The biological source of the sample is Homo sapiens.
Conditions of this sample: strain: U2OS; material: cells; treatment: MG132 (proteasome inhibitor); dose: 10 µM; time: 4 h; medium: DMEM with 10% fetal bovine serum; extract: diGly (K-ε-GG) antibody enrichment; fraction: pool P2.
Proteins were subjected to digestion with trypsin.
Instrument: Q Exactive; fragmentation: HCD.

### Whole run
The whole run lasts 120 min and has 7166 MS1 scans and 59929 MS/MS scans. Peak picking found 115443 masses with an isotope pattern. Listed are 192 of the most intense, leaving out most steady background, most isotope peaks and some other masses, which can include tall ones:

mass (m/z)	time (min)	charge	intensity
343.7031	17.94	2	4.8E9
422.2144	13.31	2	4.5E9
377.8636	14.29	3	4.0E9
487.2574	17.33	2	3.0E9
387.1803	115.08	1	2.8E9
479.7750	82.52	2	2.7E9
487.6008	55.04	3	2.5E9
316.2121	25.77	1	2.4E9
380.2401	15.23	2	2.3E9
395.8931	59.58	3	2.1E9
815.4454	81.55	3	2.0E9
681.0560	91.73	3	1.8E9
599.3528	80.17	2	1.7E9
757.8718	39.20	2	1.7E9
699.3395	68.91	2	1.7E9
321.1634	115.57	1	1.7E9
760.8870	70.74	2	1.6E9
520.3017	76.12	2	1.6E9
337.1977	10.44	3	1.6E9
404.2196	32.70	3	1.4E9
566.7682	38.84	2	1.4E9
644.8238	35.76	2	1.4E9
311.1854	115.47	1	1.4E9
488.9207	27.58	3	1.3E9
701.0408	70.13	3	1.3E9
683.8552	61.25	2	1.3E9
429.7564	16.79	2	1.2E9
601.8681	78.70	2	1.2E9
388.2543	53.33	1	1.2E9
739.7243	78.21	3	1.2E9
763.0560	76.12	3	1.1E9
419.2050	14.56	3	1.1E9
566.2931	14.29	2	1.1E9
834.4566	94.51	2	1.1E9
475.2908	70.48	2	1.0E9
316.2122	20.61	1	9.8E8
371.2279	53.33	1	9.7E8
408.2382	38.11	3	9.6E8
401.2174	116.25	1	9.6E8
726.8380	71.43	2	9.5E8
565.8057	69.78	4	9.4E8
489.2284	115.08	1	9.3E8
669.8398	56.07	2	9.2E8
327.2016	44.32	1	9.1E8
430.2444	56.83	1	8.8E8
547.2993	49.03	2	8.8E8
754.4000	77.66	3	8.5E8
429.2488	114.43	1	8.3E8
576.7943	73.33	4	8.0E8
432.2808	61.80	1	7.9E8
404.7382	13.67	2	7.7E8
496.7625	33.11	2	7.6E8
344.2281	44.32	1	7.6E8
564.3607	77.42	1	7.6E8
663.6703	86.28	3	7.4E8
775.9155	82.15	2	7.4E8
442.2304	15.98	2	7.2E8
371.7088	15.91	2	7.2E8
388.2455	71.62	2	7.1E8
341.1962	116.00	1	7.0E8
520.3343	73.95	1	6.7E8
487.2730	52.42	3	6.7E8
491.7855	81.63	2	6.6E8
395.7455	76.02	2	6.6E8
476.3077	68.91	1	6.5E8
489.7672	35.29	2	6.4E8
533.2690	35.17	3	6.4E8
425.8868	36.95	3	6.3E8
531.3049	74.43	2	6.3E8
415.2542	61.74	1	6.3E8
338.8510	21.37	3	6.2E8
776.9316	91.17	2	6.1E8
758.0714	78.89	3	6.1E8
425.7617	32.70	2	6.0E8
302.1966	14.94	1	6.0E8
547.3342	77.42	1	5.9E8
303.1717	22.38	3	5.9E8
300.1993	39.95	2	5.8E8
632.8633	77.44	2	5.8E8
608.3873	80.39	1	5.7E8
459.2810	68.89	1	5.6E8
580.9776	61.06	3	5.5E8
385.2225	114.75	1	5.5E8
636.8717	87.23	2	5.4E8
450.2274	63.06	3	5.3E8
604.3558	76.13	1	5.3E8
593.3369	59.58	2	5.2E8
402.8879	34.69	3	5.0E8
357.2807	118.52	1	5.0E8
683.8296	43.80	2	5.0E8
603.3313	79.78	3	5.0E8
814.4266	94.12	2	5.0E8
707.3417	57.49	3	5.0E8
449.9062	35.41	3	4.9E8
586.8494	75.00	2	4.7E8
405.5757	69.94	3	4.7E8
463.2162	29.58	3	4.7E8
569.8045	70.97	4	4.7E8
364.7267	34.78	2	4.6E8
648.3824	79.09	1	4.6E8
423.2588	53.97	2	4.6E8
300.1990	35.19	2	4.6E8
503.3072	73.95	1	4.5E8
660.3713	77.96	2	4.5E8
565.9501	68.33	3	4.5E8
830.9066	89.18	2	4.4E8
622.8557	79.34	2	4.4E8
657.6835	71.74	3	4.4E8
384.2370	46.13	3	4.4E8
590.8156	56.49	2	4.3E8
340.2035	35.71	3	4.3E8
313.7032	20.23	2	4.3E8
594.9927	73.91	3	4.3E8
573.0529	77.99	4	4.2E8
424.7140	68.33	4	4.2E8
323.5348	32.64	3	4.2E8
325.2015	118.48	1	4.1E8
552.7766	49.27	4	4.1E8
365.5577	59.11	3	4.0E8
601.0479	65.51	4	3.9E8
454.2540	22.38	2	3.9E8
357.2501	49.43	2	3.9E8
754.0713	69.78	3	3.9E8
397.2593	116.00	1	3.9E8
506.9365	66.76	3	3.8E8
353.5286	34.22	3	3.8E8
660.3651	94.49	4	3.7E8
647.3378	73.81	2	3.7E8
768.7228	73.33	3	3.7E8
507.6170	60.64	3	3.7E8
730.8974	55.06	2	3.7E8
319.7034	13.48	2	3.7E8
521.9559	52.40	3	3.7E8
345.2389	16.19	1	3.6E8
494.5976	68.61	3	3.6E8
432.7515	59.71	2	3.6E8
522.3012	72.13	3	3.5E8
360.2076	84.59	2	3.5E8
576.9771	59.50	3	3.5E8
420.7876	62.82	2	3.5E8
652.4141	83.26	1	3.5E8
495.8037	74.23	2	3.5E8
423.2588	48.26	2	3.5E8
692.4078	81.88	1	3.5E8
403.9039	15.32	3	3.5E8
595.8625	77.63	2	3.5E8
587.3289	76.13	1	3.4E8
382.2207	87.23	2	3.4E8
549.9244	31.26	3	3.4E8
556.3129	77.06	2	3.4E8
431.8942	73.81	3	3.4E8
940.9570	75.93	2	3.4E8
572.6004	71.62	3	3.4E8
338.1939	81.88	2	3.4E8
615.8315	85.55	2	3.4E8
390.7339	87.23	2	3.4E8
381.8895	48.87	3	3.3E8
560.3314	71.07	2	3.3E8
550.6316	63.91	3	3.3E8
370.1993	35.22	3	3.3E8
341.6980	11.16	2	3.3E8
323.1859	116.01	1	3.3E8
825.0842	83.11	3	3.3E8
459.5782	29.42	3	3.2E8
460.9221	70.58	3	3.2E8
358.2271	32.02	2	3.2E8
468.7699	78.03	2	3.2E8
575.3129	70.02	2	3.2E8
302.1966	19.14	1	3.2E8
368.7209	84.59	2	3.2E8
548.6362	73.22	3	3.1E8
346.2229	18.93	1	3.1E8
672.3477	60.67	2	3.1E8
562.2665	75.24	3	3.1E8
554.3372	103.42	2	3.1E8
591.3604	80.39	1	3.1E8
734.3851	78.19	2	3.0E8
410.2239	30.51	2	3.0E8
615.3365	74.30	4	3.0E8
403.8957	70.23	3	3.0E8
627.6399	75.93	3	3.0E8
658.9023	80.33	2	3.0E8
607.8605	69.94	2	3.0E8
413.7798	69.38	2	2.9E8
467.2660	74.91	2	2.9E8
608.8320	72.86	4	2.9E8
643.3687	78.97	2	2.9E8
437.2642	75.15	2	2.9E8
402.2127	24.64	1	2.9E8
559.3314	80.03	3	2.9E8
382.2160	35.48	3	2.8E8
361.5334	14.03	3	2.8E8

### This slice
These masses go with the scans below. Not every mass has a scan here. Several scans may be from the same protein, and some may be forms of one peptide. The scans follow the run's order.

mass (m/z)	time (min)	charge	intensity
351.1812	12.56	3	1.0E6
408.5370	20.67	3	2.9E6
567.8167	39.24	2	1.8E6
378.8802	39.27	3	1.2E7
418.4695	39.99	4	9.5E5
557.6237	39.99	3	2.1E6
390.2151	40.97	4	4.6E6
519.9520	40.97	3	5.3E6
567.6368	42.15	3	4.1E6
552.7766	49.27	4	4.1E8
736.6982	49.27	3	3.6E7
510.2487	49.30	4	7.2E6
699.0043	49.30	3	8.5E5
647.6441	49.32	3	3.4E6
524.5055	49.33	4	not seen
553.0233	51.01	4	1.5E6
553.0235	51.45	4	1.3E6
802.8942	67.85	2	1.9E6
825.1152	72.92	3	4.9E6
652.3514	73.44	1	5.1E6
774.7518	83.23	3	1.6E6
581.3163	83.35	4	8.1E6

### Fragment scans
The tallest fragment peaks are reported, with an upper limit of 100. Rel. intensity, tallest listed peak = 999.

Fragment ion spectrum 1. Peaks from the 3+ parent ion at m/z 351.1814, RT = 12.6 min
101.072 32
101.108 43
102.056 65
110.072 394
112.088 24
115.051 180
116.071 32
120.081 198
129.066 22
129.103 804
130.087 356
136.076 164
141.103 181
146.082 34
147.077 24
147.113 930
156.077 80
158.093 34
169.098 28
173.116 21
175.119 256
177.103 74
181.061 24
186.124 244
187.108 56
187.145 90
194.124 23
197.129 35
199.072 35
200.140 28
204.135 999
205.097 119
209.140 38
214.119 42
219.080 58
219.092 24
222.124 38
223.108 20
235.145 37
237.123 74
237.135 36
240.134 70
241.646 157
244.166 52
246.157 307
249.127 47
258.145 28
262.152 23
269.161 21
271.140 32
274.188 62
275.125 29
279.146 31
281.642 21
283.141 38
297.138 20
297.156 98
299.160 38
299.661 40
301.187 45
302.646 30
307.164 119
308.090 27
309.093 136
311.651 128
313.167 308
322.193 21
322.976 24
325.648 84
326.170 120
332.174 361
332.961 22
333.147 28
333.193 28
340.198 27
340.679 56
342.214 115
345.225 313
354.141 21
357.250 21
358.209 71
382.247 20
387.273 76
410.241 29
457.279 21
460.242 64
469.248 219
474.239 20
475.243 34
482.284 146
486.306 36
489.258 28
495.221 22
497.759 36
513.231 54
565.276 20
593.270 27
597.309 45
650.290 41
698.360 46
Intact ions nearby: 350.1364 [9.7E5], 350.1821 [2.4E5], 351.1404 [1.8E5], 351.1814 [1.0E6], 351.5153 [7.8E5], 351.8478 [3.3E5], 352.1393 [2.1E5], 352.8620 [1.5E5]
Potential peptides:
  (pyro)-QK(gg)TDHVAR - very strong
Peak identities: y1 = 175.119, y2 = 246.157, y3 = 345.225, y3++ = 173.116, y4 = 482.284, y4++ = 241.646, y5 = 597.309, y5++ = 299.160, y6 = 698.360, y1-NH3 = 158.093, y6-H2O++ = 340.679, immonium Q = 101.072, immonium H = 110.072, immonium R-NH3 = 112.088

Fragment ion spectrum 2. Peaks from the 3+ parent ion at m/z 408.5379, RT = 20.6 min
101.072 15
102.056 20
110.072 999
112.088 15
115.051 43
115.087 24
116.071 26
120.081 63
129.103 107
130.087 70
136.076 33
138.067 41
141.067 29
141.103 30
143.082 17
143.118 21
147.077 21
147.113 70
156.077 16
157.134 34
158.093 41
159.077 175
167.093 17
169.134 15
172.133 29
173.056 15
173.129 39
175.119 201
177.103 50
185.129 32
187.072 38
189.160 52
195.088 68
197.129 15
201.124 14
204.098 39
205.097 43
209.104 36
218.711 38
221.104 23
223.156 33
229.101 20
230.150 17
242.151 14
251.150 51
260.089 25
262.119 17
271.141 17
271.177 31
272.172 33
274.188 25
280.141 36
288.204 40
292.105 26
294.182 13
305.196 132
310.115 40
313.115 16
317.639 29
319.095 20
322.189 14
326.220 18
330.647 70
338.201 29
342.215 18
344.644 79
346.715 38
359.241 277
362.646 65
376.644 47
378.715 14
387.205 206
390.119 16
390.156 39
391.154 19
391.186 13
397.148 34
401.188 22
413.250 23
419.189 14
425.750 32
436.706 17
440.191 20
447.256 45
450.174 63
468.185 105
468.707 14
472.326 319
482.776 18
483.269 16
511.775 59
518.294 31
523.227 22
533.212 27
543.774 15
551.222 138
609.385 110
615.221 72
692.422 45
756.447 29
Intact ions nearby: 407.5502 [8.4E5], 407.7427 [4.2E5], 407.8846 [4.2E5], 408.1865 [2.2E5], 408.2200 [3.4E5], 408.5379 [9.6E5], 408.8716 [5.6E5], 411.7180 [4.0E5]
Potential peptides:
  HGDSAM(ox)HLALR - very strong
Peak identities: y1 = 175.119, y2 = 288.204, y3 = 359.241, y4 = 472.326, y5 = 609.385, y5++ = 305.196, y6++ = 378.715, y10++ = 543.774, b2 = 195.088, b3 = 310.115, b4 = 397.148, b5 = 468.185, b6 = 615.221, b7++ = 376.644, b9++ = 468.707, y1-NH3 = 158.093, y2-NH3 = 271.177, y3-NH3 = 342.215, y6-CH4SO = 692.422, y6-CH4SO++ = 346.715, y10-CH4SO++ = 511.775, b3-H2O = 292.105, b5-H2O = 450.174, b6-CH4SO = 551.222, a2 = 167.093, a5 = 440.191, precursor-CH4SO+++ = 387.205, internal-SA-H2O = 141.067, internal-LA-CO = 157.134, internal-SA = 159.077, internal-GD = 173.056, internal-LA = 185.129, internal-HL-CO = 223.156, internal-HL = 251.150, internal-GDS = 260.089, internal-HLA = 322.189, immonium H = 110.072, immonium R-NH3 = 112.088

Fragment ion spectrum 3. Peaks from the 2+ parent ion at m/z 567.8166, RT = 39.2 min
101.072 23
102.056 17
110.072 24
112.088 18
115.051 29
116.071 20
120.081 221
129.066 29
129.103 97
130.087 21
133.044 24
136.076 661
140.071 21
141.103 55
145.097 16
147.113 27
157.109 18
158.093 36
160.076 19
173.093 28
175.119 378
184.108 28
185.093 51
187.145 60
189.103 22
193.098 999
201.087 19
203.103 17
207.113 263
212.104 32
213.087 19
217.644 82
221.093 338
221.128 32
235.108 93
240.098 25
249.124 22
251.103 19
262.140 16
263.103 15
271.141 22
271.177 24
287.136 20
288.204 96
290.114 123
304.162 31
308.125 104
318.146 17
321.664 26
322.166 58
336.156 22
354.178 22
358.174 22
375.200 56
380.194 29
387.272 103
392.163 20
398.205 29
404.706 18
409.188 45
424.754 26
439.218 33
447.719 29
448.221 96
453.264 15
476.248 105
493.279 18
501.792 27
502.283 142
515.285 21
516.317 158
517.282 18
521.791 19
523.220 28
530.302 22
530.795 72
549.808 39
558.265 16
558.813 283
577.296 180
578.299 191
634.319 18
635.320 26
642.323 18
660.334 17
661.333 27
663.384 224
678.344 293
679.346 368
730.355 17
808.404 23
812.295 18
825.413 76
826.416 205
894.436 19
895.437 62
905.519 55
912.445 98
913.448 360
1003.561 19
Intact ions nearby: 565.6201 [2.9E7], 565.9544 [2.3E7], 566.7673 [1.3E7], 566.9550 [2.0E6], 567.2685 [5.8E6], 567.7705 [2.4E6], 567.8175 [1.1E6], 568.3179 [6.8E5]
Potential peptides:
  QTK(gg)FEVLR - very strong
Peak identities: y1 = 175.119, y2 = 288.204, y3 = 387.272, y4 = 516.317, y5 = 663.384, y6 = 905.519, y6++ = 453.264, y1-H2O = 157.109, y1-NH3 = 158.093, y2-NH3 = 271.177, b2-H2O = 212.104, b2-NH3 = 213.087, b5-H2O = 730.355, a1 = 101.072, precursor-H2O++ = 558.813, immonium E = 102.056, immonium R-NH3 = 112.088, immonium F = 120.081
Likely also present: GYSFTTTAER (2+), giving b2 = 221.093, y2 = 304.162, b3 = 308.125, y3 = 375.200, y4 = 476.248, y5 = 577.296, y6 = 678.344, y7 = 825.413, y8 = 912.445

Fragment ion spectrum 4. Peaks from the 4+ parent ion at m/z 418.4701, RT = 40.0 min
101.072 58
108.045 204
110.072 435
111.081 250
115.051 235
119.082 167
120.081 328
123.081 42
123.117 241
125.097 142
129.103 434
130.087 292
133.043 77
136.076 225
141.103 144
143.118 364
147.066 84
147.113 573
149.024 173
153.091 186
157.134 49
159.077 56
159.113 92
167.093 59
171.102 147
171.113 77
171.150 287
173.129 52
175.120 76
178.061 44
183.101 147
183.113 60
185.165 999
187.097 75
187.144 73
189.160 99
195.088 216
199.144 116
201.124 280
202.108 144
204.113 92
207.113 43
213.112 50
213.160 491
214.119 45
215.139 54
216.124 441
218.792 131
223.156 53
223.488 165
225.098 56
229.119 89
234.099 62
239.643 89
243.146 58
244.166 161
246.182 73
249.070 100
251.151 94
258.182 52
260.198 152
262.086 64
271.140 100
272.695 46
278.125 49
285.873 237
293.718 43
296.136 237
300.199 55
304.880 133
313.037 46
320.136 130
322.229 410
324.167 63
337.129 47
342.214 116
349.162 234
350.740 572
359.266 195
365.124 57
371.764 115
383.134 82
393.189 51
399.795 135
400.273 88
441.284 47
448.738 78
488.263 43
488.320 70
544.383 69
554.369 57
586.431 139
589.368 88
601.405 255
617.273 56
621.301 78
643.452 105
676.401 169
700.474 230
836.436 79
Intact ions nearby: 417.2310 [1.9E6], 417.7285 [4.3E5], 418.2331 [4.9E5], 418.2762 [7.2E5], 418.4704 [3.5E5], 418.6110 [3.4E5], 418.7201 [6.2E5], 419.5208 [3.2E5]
Potential peptides:
  GHTPLDLTC(cam)STK(gg)VK - very strong
Peak identities: y1 = 147.113, y2 = 246.182, y3 = 488.320, y4 = 589.368, y5 = 676.401, y6 = 836.436, b2 = 195.088, b3 = 296.136, b4 = 393.189, b6 = 621.301, y1-H2O = 129.103, y1-NH3 = 130.087, b3-H2O = 278.125, b5-H2O = 488.263, a2 = 167.093, immonium H = 110.072, immonium C(cam) = 133.043

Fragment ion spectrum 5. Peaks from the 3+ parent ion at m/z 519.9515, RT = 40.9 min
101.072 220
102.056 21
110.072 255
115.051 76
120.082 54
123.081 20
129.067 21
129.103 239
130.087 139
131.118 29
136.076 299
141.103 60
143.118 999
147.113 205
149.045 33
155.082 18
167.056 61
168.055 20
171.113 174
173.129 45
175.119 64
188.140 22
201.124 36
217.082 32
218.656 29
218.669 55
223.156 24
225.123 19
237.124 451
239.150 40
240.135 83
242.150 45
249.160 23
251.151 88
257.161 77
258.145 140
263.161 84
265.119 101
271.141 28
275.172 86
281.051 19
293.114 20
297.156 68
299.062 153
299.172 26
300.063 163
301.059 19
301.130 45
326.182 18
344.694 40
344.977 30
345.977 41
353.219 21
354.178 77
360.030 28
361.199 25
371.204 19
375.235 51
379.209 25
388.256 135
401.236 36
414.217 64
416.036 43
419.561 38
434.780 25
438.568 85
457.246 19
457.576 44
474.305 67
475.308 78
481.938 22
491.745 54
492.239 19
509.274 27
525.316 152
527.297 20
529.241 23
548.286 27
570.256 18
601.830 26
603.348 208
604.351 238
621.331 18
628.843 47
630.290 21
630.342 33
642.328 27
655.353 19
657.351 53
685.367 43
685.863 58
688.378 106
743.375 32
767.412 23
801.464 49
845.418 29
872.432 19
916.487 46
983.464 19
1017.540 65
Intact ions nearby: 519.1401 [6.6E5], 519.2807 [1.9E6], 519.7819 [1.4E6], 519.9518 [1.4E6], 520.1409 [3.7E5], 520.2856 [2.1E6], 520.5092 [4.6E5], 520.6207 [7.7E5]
Potential peptides:
  GLQK(gg)TDLYHLQK - very strong
Peak identities: y1 = 147.113, y2 = 275.172, y3 = 388.256, y4 = 525.316, y4++ = 263.161, y5 = 688.378, y5++ = 344.694, y6 = 801.464, y6++ = 401.236, y7 = 916.487, y8 = 1017.540, y8++ = 509.274, y9++ = 630.342, b2 = 171.113, b3 = 299.172, y1-H2O = 129.103, y1-NH3 = 130.087, y2-H2O = 257.161, y2-NH3 = 258.145, y9-H2O++ = 621.331, y10-H2O++ = 685.367, y10-NH3++ = 685.863, a2 = 143.118, internal-TD = 217.082, internal-HL-CO = 223.156, internal-LQ = 242.150, internal-HL = 251.151, internal-YH = 301.130, internal-QK(gg) = 371.204, internal-HLQ = 379.209, internal-LYH = 414.217, internal-LYHL = 527.297, internal-DLYH = 529.241, immonium Q = 101.072, immonium H = 110.072, immonium Y = 136.076

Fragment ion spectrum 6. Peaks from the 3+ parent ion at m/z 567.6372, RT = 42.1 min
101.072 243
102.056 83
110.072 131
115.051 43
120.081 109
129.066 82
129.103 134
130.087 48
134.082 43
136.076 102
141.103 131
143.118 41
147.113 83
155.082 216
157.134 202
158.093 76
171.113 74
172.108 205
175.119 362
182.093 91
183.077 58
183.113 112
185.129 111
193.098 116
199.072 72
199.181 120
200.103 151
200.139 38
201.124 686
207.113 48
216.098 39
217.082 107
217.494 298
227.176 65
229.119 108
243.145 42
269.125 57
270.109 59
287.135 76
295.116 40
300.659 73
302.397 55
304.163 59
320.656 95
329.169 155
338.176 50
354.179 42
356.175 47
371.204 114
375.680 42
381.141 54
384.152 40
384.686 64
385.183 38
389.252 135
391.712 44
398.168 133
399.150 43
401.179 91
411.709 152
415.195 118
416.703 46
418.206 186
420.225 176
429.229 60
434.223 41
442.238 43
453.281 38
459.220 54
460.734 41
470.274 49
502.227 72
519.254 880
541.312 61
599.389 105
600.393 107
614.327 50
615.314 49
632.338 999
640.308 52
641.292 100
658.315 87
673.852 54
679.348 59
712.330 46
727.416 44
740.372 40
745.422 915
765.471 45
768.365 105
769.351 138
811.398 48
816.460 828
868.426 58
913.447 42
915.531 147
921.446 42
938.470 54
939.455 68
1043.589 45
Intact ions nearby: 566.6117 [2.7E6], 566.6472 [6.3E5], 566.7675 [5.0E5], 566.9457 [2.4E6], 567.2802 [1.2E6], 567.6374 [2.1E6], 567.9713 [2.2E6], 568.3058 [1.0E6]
Potential peptides:
  QASEK(gg)QVALLTNER - very strong
Peak identities: y1 = 175.119, y2 = 304.163, y3 = 418.206, y4 = 519.254, y5 = 632.338, y6 = 745.422, y7 = 816.460, y8 = 915.531, y9 = 1043.589, b2 = 200.103, b3 = 287.135, b5 = 658.315, y1-NH3 = 158.093, y3-NH3 = 401.179, y4-NH3 = 502.227, y5-H2O = 614.327, y5-NH3 = 615.314, y6-H2O = 727.416, b2-H2O = 182.093, b2-NH3 = 183.077, b3-H2O = 269.125, b3-NH3 = 270.109, b4-H2O = 398.168, b4-NH3 = 399.150, b5-H2O = 640.308, b5-NH3 = 641.292, b5-H2O++ = 320.656, b6-H2O = 768.365, b6-NH3 = 769.351, b6-H2O++ = 384.686, b7-NH3 = 868.426, b7-H2O++ = 434.223, b8-H2O = 938.470, b8-NH3 = 939.455, a1 = 101.072, a2 = 172.108, internal-VA-CO = 143.118, internal-AL-CO = 157.134, internal-VA = 171.113, internal-AL = 185.129, internal-SE-H2O = 199.072, internal-LL-CO = 199.181, internal-TN = 216.098, internal-SE = 217.082, internal-LL = 227.176, internal-K(gg)Q = 371.204, internal-SEK(gg) = 459.220, internal-K(gg)QV = 470.274, internal-K(gg)QVA = 541.312, immonium E = 102.056

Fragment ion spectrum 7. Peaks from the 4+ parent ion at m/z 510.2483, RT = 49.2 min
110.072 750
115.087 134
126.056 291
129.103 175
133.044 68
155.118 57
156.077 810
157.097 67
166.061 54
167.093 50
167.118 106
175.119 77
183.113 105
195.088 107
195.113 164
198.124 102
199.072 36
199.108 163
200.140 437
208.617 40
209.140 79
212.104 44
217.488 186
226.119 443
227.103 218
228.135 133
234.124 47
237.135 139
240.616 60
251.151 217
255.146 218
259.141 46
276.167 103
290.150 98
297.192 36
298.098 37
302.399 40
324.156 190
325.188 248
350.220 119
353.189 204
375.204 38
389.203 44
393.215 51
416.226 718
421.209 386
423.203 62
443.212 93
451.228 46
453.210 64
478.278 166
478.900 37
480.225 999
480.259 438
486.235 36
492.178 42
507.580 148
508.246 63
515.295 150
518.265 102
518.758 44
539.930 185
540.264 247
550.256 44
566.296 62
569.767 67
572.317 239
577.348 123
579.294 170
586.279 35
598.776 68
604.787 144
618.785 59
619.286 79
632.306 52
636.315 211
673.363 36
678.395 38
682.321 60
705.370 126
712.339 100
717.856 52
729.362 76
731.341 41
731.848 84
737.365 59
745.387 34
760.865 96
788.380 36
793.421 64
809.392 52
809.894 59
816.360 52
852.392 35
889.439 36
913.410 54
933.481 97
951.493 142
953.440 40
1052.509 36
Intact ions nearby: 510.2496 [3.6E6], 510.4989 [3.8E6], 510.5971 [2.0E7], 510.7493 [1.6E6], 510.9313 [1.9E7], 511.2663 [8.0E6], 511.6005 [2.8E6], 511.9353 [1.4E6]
Potential peptides:
  PPPEPPGGLC(cam)HGHPQPQVH - very strong
Peak identities: y1 = 156.077, y2 = 255.146, y4 = 480.259, y6 = 705.370, y6++ = 353.189, y9++ = 518.758, y13++ = 712.339, y14++ = 760.865, y14+++ = 507.580, y15++ = 809.392, y15+++ = 539.930, b2 = 195.113, b4 = 421.209, b5 = 518.265, b8 = 729.362, b12++ = 598.776, y2-H2O = 237.135, a2 = 167.118, a4 = 393.215, internal-PGG = 212.104, internal-GGL = 228.135, internal-PPE = 324.156, internal-PQV = 325.188, internal-PQPQ = 451.228, internal-C(cam)HGH = 492.178, immonium H = 110.072, immonium C(cam) = 133.044, y15+++ 13C = 540.264, y15++ 13C = 809.894

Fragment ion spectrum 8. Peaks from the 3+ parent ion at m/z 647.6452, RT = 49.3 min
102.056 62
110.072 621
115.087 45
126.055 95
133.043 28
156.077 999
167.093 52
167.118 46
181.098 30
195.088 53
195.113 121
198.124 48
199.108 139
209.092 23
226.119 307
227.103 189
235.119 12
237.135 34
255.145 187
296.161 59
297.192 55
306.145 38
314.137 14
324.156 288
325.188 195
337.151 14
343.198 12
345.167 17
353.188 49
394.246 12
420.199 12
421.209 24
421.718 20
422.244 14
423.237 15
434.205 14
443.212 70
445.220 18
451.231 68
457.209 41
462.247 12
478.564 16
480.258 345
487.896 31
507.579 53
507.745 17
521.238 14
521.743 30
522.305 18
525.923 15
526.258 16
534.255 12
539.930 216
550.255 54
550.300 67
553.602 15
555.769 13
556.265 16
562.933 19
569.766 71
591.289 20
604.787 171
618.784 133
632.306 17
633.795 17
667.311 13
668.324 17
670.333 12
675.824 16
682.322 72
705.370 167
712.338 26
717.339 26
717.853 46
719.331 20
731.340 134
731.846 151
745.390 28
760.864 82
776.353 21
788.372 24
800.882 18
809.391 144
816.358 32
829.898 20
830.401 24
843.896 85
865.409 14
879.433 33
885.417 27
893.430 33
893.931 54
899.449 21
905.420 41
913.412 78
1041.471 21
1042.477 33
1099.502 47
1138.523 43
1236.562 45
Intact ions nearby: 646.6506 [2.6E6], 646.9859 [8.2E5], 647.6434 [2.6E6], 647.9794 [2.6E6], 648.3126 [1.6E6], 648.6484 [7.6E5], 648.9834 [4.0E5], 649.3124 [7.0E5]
Against scan 7, the neutral mass is about 97.05 Da lighter. The two peak together, so the shorter may have broken off the longer in the ion source. The peaks in common include scan 7's y2, y4, y6, y6++, y13++, y14++, y15++ and y15+++. Shifted by that mass, divided by the ion's charge: scan 7's b4 to 324.156 (b3 here), b5 to 421.209 (b4 here), b8 to 632.306 (b7 here), b12++ to 550.255 (b11++ here).
Potential peptides:
  PPEPPGGLC(cam)HGHPQPQVH - very strong
Peak identities: y1 = 156.077, y2 = 255.145, y4 = 480.258, y6 = 705.370, y6++ = 353.188, y7++ = 421.718, y8 = 899.449, y13++ = 712.338, y14++ = 760.864, y15++ = 809.391, y15+++ = 539.930, b2 = 195.113, b3 = 324.156, b4 = 421.209, b7 = 632.306, b8 = 745.390, b9 = 905.420, b10 = 1042.477, b10++ = 521.743, b11 = 1099.502, b11++ = 550.255, b12 = 1236.562, b12++ = 618.784, b13++ = 667.311, b14++ = 731.340, b16++ = 843.896, b17++ = 893.430, y2-H2O = 237.135, y4-H2O = 462.247, y5-NH3 = 591.289, y15-NH3++ = 800.882, b3-H2O = 306.145, a2 = 167.118, a3 = 296.161, internal-HG-CO = 167.093, internal-HG = 195.088, internal-PQ-CO = 198.124, internal-PE-CO = 199.108, internal-PE-H2O = 209.092, internal-PQ = 226.119, internal-PE = 227.103, internal-HP = 235.119, internal-PQV = 325.188, internal-GHPQ = 420.199, internal-PQPQ = 451.231, internal-PQPQV = 550.300, immonium E = 102.056, immonium H = 110.072, immonium C(cam) = 133.043, b14++ 13C = 731.846, b17++ 13C = 893.931

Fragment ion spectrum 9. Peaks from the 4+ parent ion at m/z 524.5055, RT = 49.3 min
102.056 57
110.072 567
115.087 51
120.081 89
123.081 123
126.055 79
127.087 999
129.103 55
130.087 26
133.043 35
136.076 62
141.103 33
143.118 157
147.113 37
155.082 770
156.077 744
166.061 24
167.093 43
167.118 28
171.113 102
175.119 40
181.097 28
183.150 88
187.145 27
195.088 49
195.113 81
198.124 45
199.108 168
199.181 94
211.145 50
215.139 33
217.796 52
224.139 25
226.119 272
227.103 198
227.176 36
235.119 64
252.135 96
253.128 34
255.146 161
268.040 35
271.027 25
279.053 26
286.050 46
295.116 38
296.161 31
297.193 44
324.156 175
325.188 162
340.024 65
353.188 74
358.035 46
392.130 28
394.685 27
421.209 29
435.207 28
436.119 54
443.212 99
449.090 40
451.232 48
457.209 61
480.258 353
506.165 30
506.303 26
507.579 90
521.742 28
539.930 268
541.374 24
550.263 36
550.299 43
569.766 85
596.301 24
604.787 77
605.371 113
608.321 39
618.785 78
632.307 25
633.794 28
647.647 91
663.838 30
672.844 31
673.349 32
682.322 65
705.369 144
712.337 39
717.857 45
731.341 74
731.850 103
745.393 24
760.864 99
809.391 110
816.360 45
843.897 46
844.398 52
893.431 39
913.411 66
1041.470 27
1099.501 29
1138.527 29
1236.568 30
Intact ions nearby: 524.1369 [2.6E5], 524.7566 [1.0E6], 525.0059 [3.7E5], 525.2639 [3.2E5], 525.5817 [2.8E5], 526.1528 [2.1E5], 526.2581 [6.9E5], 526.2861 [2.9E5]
Compared with scan 7, the neutral mass is about 57.03 Da heavier. Shared peaks include that scan's y4, y6, y6++, y13++, y14++, y14+++, y15++ and y15+++. Moved by the same mass: that scan's b2 to 252.135 (b3 here).
Potential peptides:
  GPPPEPPGGLC(cam)HGHPQPQVH - very strong
Peak identities: y1 = 156.077, y2 = 255.146, y4 = 480.258, y5 = 608.321, y6 = 705.369, y6++ = 353.188, y13++ = 712.337, y14++ = 760.864, y14+++ = 507.579, y15++ = 809.391, y15+++ = 539.930, y18+++ = 647.647, b2 = 155.082, b3 = 252.135, a2 = 127.087, a3 = 224.139, internal-GL-CO = 143.118, internal-HG-CO = 167.093, internal-PP-CO = 167.118, internal-GL = 171.113, internal-HG = 195.088, internal-PP = 195.113, internal-PQ-CO = 198.124, internal-PE-CO = 199.108, internal-PQ = 226.119, internal-PE = 227.103, internal-HP = 235.119, internal-PPE = 324.156, internal-PQV = 325.188, internal-PPPE = 421.209, internal-PQPQ = 451.232, internal-PQPQV = 550.299, immonium E = 102.056, immonium H = 110.072, immonium C(cam) = 133.043

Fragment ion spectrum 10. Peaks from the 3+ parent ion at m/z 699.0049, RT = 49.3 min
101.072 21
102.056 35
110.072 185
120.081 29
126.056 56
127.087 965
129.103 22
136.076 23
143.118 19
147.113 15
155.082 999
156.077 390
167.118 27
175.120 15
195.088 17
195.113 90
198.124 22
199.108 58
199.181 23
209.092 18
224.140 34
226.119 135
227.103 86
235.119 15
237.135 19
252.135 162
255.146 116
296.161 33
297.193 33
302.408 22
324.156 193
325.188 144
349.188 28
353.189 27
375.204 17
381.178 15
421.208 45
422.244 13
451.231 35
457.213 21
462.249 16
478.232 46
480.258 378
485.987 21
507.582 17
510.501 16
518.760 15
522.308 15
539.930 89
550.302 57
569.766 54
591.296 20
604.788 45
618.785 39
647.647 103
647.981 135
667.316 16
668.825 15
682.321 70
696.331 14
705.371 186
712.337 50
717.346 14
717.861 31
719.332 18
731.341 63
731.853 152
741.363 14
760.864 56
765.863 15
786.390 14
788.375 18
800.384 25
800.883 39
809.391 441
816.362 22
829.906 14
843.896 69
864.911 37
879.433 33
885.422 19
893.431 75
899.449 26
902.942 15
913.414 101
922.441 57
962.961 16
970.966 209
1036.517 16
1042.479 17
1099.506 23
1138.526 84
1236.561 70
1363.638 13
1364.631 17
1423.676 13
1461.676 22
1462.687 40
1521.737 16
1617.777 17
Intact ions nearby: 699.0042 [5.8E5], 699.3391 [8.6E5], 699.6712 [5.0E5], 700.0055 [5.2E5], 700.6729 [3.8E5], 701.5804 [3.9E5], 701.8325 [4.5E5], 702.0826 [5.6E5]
Same neutral mass as scan 9, at another charge and at about the same time. Shared peaks include that scan's y2, y4, y6, y6++, y13++, y14++, y15++ and y18+++.
Potential peptides:
  GPPPEPPGGLC(cam)HGHPQPQVH - very strong
Peak identities: y1 = 156.077, y2 = 255.146, y4 = 480.258, y6 = 705.371, y6++ = 353.189, y9 = 1036.517, y9++ = 518.760, y13 = 1423.676, y13++ = 712.337, y14++ = 760.864, y15 = 1617.777, y15++ = 809.391, y17++ = 922.441, y18++ = 970.966, y18+++ = 647.647, b2 = 155.082, b3 = 252.135, b4 = 349.188, b5 = 478.232, y2-H2O = 237.135, y4-H2O = 462.249, y5-NH3 = 591.296, y15-NH3++ = 800.883, y16-H2O++ = 864.911, a2 = 127.087, a3 = 224.140, internal-PP-CO = 167.118, internal-HG = 195.088, internal-PP = 195.113, internal-PQ-CO = 198.124, internal-PE-CO = 199.108, internal-PE-H2O = 209.092, internal-PQ = 226.119, internal-PE = 227.103, internal-HP = 235.119, internal-PPE = 324.156, internal-PQV = 325.188, internal-EPPG = 381.178, internal-PPPE = 421.208, internal-PPGGL = 422.244, internal-PQPQ = 451.231, internal-PQPQV = 550.302, immonium Q = 101.072, immonium E = 102.056, immonium H = 110.072, y18+++ 13C = 647.981

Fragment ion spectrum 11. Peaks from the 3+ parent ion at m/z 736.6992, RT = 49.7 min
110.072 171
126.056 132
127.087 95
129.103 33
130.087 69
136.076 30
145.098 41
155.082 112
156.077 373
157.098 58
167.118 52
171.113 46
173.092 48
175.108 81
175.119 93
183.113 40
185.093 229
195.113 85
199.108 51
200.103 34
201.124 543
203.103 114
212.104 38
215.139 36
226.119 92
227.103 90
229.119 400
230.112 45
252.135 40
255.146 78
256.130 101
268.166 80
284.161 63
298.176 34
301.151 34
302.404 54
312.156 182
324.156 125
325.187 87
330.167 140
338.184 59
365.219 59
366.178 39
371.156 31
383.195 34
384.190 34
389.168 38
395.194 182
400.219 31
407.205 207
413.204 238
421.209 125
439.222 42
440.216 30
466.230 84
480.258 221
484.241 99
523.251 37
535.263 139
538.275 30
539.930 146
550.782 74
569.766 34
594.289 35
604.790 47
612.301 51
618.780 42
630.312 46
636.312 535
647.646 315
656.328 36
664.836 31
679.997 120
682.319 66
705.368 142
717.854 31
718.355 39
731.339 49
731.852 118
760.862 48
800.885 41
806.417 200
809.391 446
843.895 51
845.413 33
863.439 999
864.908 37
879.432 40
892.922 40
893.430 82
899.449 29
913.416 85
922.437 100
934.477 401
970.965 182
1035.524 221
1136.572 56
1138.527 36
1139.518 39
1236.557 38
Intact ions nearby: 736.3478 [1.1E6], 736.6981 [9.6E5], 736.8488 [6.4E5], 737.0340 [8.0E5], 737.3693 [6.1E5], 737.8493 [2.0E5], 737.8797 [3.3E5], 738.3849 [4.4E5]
Against scan 9, this peptide measures about 113.08 Da heavier. Shared peaks include that scan's y1, y2, y4, y6, y14++, y15++ and y18+++. Shifted by that mass: scan 9's b2 to 268.166 (b3 here), b3 to 365.219 (b4 here).
Potential peptides:
  LGPPPEPPGGLC(cam)HGHPQPQVH - very strong
Peak identities: y1 = 156.077, y2 = 255.146, y4 = 480.258, y6 = 705.368, y14++ = 760.862, y15++ = 809.391, y17++ = 922.437, y18++ = 970.965, y18+++ = 647.646, y19+++ = 679.997, b2 = 171.113, b3 = 268.166, b4 = 365.219, b16++ = 800.885, y3-NH3 = 366.178, y7-NH3++ = 413.204, internal-PGG = 212.104, internal-GPP = 252.135, internal-PPE = 324.156, internal-PQV = 325.187, internal-PPPE = 421.209, immonium H = 110.072

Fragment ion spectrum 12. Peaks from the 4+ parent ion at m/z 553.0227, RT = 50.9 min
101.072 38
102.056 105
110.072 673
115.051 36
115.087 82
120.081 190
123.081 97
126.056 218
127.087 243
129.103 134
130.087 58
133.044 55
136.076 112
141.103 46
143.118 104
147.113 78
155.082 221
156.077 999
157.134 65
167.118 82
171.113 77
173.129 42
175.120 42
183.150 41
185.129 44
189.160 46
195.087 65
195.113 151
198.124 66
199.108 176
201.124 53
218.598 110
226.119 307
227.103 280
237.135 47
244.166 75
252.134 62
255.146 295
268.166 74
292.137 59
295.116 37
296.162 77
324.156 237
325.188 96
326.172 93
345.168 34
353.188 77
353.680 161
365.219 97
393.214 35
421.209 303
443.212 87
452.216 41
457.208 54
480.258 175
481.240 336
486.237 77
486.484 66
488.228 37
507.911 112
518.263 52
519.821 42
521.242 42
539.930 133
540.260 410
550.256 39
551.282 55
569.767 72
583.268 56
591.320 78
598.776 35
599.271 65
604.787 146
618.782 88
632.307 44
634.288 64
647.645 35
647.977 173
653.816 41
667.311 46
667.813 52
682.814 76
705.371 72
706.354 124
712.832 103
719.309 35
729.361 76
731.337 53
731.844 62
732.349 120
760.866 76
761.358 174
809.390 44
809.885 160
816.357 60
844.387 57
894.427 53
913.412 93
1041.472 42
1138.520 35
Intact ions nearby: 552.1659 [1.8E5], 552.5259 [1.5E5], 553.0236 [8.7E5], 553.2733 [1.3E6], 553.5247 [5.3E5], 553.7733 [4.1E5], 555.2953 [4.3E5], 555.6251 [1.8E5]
Potential peptides:
  LGPPPEPPGGLC(cam)HGHPQ(deam)PQVH - weak
  LGPPPEPPGGLC(cam)HGHPQPQ(deam)VH - weak
Positional isomers that this scan does not fully resolve.
Peak identities (best match): y1 = 156.077, y2 = 255.146, y4 = 480.258, y6 = 706.354, y6++ = 353.680, y10++ = 599.271, y13++ = 712.832, y14++ = 761.358, y14+++ = 507.911, y15++ = 809.885, y15+++ = 540.260, y16+++ = 583.268, y18+++ = 647.977, b2 = 171.113, b3 = 268.166, b4 = 365.219, b6 = 591.320, y2-H2O = 237.135, y6-NH3++ = 345.168, a2 = 143.118, internal-GPP = 252.134, internal-PPE = 324.156, internal-PQV = 325.188, internal-PPPE = 421.209, internal-PQ(deam)PQ = 452.216, internal-PPPEP = 518.263, internal-PQ(deam)PQV = 551.282, immonium Q = 101.072, immonium E = 102.056, immonium H = 110.072, immonium C(cam) = 133.044

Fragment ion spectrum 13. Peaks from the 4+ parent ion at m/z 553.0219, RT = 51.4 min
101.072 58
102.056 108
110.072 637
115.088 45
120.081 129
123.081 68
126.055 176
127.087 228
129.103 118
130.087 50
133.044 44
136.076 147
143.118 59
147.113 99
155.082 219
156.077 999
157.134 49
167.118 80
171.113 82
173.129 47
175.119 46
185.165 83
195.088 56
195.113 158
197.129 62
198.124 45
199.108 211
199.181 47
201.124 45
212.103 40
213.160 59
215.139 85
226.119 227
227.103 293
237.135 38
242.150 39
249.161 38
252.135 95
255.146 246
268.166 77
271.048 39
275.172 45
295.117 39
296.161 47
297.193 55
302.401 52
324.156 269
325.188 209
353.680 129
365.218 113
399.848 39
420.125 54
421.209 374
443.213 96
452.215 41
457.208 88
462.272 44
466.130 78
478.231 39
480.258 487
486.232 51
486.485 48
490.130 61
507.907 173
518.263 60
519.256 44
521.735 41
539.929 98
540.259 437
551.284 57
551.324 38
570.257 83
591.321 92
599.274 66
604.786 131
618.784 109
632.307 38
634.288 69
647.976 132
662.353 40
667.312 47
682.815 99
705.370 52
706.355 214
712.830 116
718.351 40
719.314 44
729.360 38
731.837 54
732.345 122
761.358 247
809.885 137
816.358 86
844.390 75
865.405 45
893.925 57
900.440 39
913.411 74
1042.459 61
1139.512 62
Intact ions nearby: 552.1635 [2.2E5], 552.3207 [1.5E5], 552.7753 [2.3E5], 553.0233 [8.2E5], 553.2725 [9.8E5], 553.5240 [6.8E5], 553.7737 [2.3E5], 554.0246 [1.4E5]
Against scan 11, the neutral mass is about 0.98 Da heavier. Shared peaks include that scan's b2, b3, b4, y1, y2 and y4. Moved by the same mass, divided by the ion's charge: scan 11's y6 to 706.355, y14++ to 761.358, y15++ to 809.885, y18+++ to 647.976.
Potential peptides:
  LGPPPEPPGGLC(cam)HGHPQ(deam)PQVH - strong
Peak identities: y1 = 156.077, y2 = 255.146, y4 = 480.258, y6 = 706.355, y6++ = 353.680, y8 = 900.440, y9++ = 519.256, y10++ = 599.274, y10+++ = 399.848, y13++ = 712.830, y14++ = 761.358, y14+++ = 507.907, y15++ = 809.885, y15+++ = 540.259, y18+++ = 647.976, y18++++ = 486.232, b2 = 171.113, b3 = 268.166, b4 = 365.218, b5 = 462.272, b6 = 591.321, b17++ = 865.405, y2-H2O = 237.135, a2 = 143.118, internal-GP-CO = 127.087, internal-GP = 155.082, internal-PP-CO = 167.118, internal-HG = 195.088, internal-PP = 195.113, internal-PQ-CO = 198.124, internal-PE-CO = 199.108, internal-PGG = 212.103, internal-PQ = 226.119, internal-PE = 227.103, internal-GPP = 252.135, internal-PPE = 324.156, internal-PQV = 325.188, internal-PPPE = 421.209, internal-PQ(deam)PQ = 452.215, internal-PEPPG = 478.231, internal-PPPEP = 518.263, internal-PQ(deam)PQV = 551.284, immonium Q = 101.072, immonium E = 102.056, immonium H = 110.072, immonium C(cam) = 133.044, y18++++ 13C = 486.485

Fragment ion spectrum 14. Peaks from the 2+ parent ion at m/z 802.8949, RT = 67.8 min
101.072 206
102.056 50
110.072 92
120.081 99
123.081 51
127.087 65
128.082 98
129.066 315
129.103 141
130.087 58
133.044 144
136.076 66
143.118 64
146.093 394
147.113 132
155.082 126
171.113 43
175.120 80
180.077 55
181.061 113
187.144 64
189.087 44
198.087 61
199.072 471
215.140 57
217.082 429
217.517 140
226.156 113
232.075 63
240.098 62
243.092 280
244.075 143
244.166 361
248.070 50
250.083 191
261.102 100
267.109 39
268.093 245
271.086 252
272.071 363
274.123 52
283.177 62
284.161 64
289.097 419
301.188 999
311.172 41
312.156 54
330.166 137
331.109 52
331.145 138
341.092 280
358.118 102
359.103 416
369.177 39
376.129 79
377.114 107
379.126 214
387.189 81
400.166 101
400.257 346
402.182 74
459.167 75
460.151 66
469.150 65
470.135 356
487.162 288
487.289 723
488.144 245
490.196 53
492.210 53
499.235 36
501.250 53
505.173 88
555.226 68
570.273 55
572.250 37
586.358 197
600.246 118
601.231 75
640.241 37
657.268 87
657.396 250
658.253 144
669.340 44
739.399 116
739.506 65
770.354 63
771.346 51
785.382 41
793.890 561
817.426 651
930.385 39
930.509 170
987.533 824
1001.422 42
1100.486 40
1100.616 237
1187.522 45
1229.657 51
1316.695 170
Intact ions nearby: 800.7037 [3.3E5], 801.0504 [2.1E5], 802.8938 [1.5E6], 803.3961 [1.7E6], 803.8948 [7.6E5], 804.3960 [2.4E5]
Potential peptides:
  QC(cam)SELGIC(cam)AVSVGPK - very strong
Peak identities: y1 = 147.113, y2 = 244.166, y3 = 301.188, y4 = 400.257, y5 = 487.289, y6 = 586.358, y7 = 657.396, y8 = 817.426, y9 = 930.509, y10 = 987.533, y11 = 1100.616, y12 = 1229.657, y13 = 1316.695, b2 = 289.097, b3 = 376.129, b4 = 505.173, y1-H2O = 129.103, y1-NH3 = 130.087, y2-H2O = 226.156, y3-H2O = 283.177, y3-NH3 = 284.161, b2-H2O = 271.086, b2-NH3 = 272.071, b3-H2O = 358.118, b3-NH3 = 359.103, b4-H2O = 487.162, b4-NH3 = 488.144, b5-H2O = 600.246, b5-NH3 = 601.231, b6-H2O = 657.268, b6-NH3 = 658.253, b7-H2O = 770.354, b8-H2O = 930.385, b9-H2O = 1001.422, b10-H2O = 1100.486, b11-H2O = 1187.522, a1 = 101.072, a2 = 261.102, precursor-H2O++ = 793.890, internal-GP-CO = 127.087, internal-LG-CO = 143.118, internal-GP = 155.082, internal-LG = 171.113, internal-SE-CO = 189.087, internal-SE-H2O = 199.072, internal-SE = 217.082, internal-C(cam)A = 232.075, internal-C(cam)S = 248.070, internal-IC(cam) = 274.123, internal-SEL-H2O = 312.156, internal-SEL = 330.166, internal-GIC(cam) = 331.145, internal-C(cam)SE = 377.114, internal-SELG = 387.189, internal-GIC(cam)A = 402.182, internal-C(cam)SEL = 490.196, immonium E = 102.056, immonium C(cam) = 133.044

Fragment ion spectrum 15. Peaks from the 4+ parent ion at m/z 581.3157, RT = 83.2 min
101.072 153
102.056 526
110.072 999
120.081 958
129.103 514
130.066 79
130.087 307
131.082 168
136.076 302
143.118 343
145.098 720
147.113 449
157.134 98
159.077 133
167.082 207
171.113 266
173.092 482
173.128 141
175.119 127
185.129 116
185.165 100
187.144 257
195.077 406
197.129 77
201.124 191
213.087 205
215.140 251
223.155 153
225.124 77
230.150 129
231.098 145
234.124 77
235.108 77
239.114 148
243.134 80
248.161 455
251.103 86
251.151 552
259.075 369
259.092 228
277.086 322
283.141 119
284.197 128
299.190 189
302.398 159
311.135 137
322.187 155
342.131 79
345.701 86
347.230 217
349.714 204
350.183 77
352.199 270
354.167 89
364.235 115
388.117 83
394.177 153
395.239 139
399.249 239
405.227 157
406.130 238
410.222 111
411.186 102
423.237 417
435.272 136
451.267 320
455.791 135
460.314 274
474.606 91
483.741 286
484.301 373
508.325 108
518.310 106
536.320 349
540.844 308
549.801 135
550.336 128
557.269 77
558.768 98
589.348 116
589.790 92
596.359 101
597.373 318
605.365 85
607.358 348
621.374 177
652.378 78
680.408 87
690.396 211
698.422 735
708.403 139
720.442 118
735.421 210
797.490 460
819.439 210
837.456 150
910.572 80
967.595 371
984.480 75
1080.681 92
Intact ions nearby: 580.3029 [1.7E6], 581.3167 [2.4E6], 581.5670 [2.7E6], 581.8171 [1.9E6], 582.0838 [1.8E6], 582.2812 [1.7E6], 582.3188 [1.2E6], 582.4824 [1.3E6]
Potential peptides:
  TALHLATEM(ox)EELGLVTHLVTK - very strong
Peak identities: y1 = 147.113, y2 = 248.161, y3 = 347.230, y4 = 460.314, y5 = 597.373, y5++ = 299.190, y6 = 698.422, y6++ = 349.714, y7 = 797.490, y7++ = 399.249, y8 = 910.572, y8++ = 455.791, y9 = 967.595, y9++ = 484.301, y10 = 1080.681, y10++ = 540.844, y11++ = 605.365, b2 = 173.092, b4 = 423.237, b5 = 536.320, b6 = 607.358, b7 = 708.403, b8 = 837.456, b9 = 984.480, b10++ = 557.269, y1-H2O = 129.103, y1-NH3 = 130.087, y2-H2O = 230.150, y6-H2O = 680.408, y11-H2O++ = 596.359, b4-H2O = 405.227, b5-H2O = 518.310, b6-H2O = 589.348, b7-H2O = 690.396, b7-H2O++ = 345.701, b8-H2O = 819.439, b8-H2O++ = 410.222, b9-H2O++ = 483.741, a2 = 145.098, a4 = 395.239, a5 = 508.325, internal-LG-CO = 143.118, internal-AL-CO = 157.134, internal-LG = 171.113, internal-VT-CO = 173.128, internal-AL = 185.129, internal-VT = 201.124, internal-TE-H2O = 213.087, internal-EL-CO = 215.140, internal-LH-CO = 223.155, internal-EL-H2O = 225.124, internal-TE = 231.098, internal-TH = 239.114, internal-EL = 243.134, internal-LH = 251.151, internal-EM(ox)-H2O = 259.075, internal-EE = 259.092, internal-EM(ox) = 277.086, internal-LGL = 284.197, internal-ALH = 322.187, internal-THL = 352.199, internal-LHL = 364.235, internal-EM(ox)E-H2O = 388.117, internal-EM(ox)E = 406.130, internal-ALHL = 435.272, internal-LVTH = 451.267, immonium E = 102.056, immonium H = 110.072

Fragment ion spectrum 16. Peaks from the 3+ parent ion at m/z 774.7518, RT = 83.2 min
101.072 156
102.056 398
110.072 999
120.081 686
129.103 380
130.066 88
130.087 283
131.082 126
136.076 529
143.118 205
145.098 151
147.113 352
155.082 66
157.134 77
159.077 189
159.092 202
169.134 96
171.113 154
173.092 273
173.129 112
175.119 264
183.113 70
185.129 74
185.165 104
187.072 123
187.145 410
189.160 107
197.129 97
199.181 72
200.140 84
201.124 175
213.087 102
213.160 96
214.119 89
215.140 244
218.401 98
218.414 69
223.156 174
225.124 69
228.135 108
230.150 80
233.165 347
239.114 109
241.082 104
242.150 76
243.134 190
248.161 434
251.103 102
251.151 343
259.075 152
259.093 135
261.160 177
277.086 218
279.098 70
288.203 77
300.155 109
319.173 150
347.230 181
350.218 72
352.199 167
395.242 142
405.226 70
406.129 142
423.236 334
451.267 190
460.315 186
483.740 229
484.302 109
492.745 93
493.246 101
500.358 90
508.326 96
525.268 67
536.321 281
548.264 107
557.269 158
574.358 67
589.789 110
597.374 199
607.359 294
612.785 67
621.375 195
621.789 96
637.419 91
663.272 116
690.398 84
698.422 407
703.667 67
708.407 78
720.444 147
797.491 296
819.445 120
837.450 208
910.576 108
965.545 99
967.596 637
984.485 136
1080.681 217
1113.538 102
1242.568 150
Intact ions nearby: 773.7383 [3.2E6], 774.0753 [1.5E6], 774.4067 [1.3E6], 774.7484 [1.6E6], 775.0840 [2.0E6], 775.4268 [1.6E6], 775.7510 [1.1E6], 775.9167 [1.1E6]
The same neutral mass as scan 15, in a different charge state and at about the same time. Recurring here: that scan's y4, y5, y6, y7, y8, y9, y9++ and y10.
Potential peptides:
  TALHLATEM(ox)EELGLVTHLVTK - very strong
Peak identities: y1 = 147.113, y2 = 248.161, y3 = 347.230, y4 = 460.315, y5 = 597.374, y6 = 698.422, y7 = 797.491, y8 = 910.576, y9 = 967.596, y9++ = 484.302, y10 = 1080.681, b2 = 173.092, b4 = 423.236, b5 = 536.321, b6 = 607.359, b7 = 708.407, b8 = 837.450, b9 = 984.485, b9++ = 492.745, b10 = 1113.538, b10++ = 557.269, b11 = 1242.568, b11++ = 621.789, y1-H2O = 129.103, y1-NH3 = 130.087, y2-H2O = 230.150, b2-H2O = 155.082, b4-H2O = 405.226, b7-H2O = 690.398, b8-H2O = 819.445, b9-H2O++ = 483.740, b10-H2O++ = 548.264, b11-H2O++ = 612.785, a2 = 145.098, a4 = 395.242, a5 = 508.326, internal-LG-CO = 143.118, internal-AL-CO = 157.134, internal-LG = 171.113, internal-VT-CO = 173.129, internal-VT-H2O = 183.113, internal-AL = 185.129, internal-LV-CO = 185.165, internal-VT = 201.124, internal-LV = 213.160, internal-EL-CO = 215.140, internal-LH-CO = 223.156, internal-EL-H2O = 225.124, internal-TH = 239.114, internal-EE-H2O = 241.082, internal-EL = 243.134, internal-LH = 251.151, internal-EM(ox)-H2O = 259.075, internal-EE = 259.093, internal-EM(ox) = 277.086, internal-ELG = 300.155, internal-HLV = 350.218, internal-THL = 352.199, internal-EM(ox)E = 406.129, internal-LVTH = 451.267, immonium E = 102.056, immonium H = 110.072, b9++ 13C = 493.246

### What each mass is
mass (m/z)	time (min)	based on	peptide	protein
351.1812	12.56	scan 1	(pyro)-QK(gg)TDHVAR	ORC3
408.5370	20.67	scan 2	HGDSAM(ox)HLALR	NFKB2
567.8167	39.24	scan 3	QTK(gg)FEVLR	ORC3
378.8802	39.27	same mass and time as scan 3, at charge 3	QTK(gg)FEVLR	ORC3
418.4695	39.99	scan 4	GHTPLDLTC(cam)STK(gg)VK	NFKB2
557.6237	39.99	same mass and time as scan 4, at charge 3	GHTPLDLTC(cam)STK(gg)VK	NFKB2
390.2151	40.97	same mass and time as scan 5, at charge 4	GLQK(gg)TDLYHLQK	ORC3
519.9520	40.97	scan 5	GLQK(gg)TDLYHLQK	ORC3
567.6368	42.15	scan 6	QASEK(gg)QVALLTNER	ORC3
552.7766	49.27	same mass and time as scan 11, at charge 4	LGPPPEPPGGLC(cam)HGHPQPQVH	NFKB2
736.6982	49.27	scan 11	LGPPPEPPGGLC(cam)HGHPQPQVH	NFKB2
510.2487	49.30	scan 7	PPPEPPGGLC(cam)HGHPQPQVH	NFKB2
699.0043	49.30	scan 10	GPPPEPPGGLC(cam)HGHPQPQVH	NFKB2
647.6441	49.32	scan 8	PPEPPGGLC(cam)HGHPQPQVH	NFKB2
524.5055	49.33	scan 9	GPPPEPPGGLC(cam)HGHPQPQVH	NFKB2
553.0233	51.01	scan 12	LGPPPEPPGGLC(cam)HGHPQ(deam)PQVH (site uncertain)	NFKB2
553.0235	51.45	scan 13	LGPPPEPPGGLC(cam)HGHPQ(deam)PQVH	NFKB2
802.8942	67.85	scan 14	QC(cam)SELGIC(cam)AVSVGPK	NFKB2
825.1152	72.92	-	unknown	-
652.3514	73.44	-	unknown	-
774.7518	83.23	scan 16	TALHLATEM(ox)EELGLVTHLVTK	NFKB2
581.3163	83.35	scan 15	TALHLATEM(ox)EELGLVTHLVTK	NFKB2

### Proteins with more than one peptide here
- Scans 1, 3, 5 and 6: 4 peptides of Origin recognition complex subunit 3 (ORC3, Q9UBD5). These scans cover residues 379-392, 520-531, 545-552 and 698-705 of its 711 residues.
- Scans 2, 4, 7, 8, 9, 10, 11, 12, 13, 14, 15 and 16: 8 peptides of Nuclear factor NF-kappa-B p100 subunit (NFKB2, Q00653). These scans cover residues 113-127, 559-569, 636-656, 730-743 and 880-900 of its 900 residues.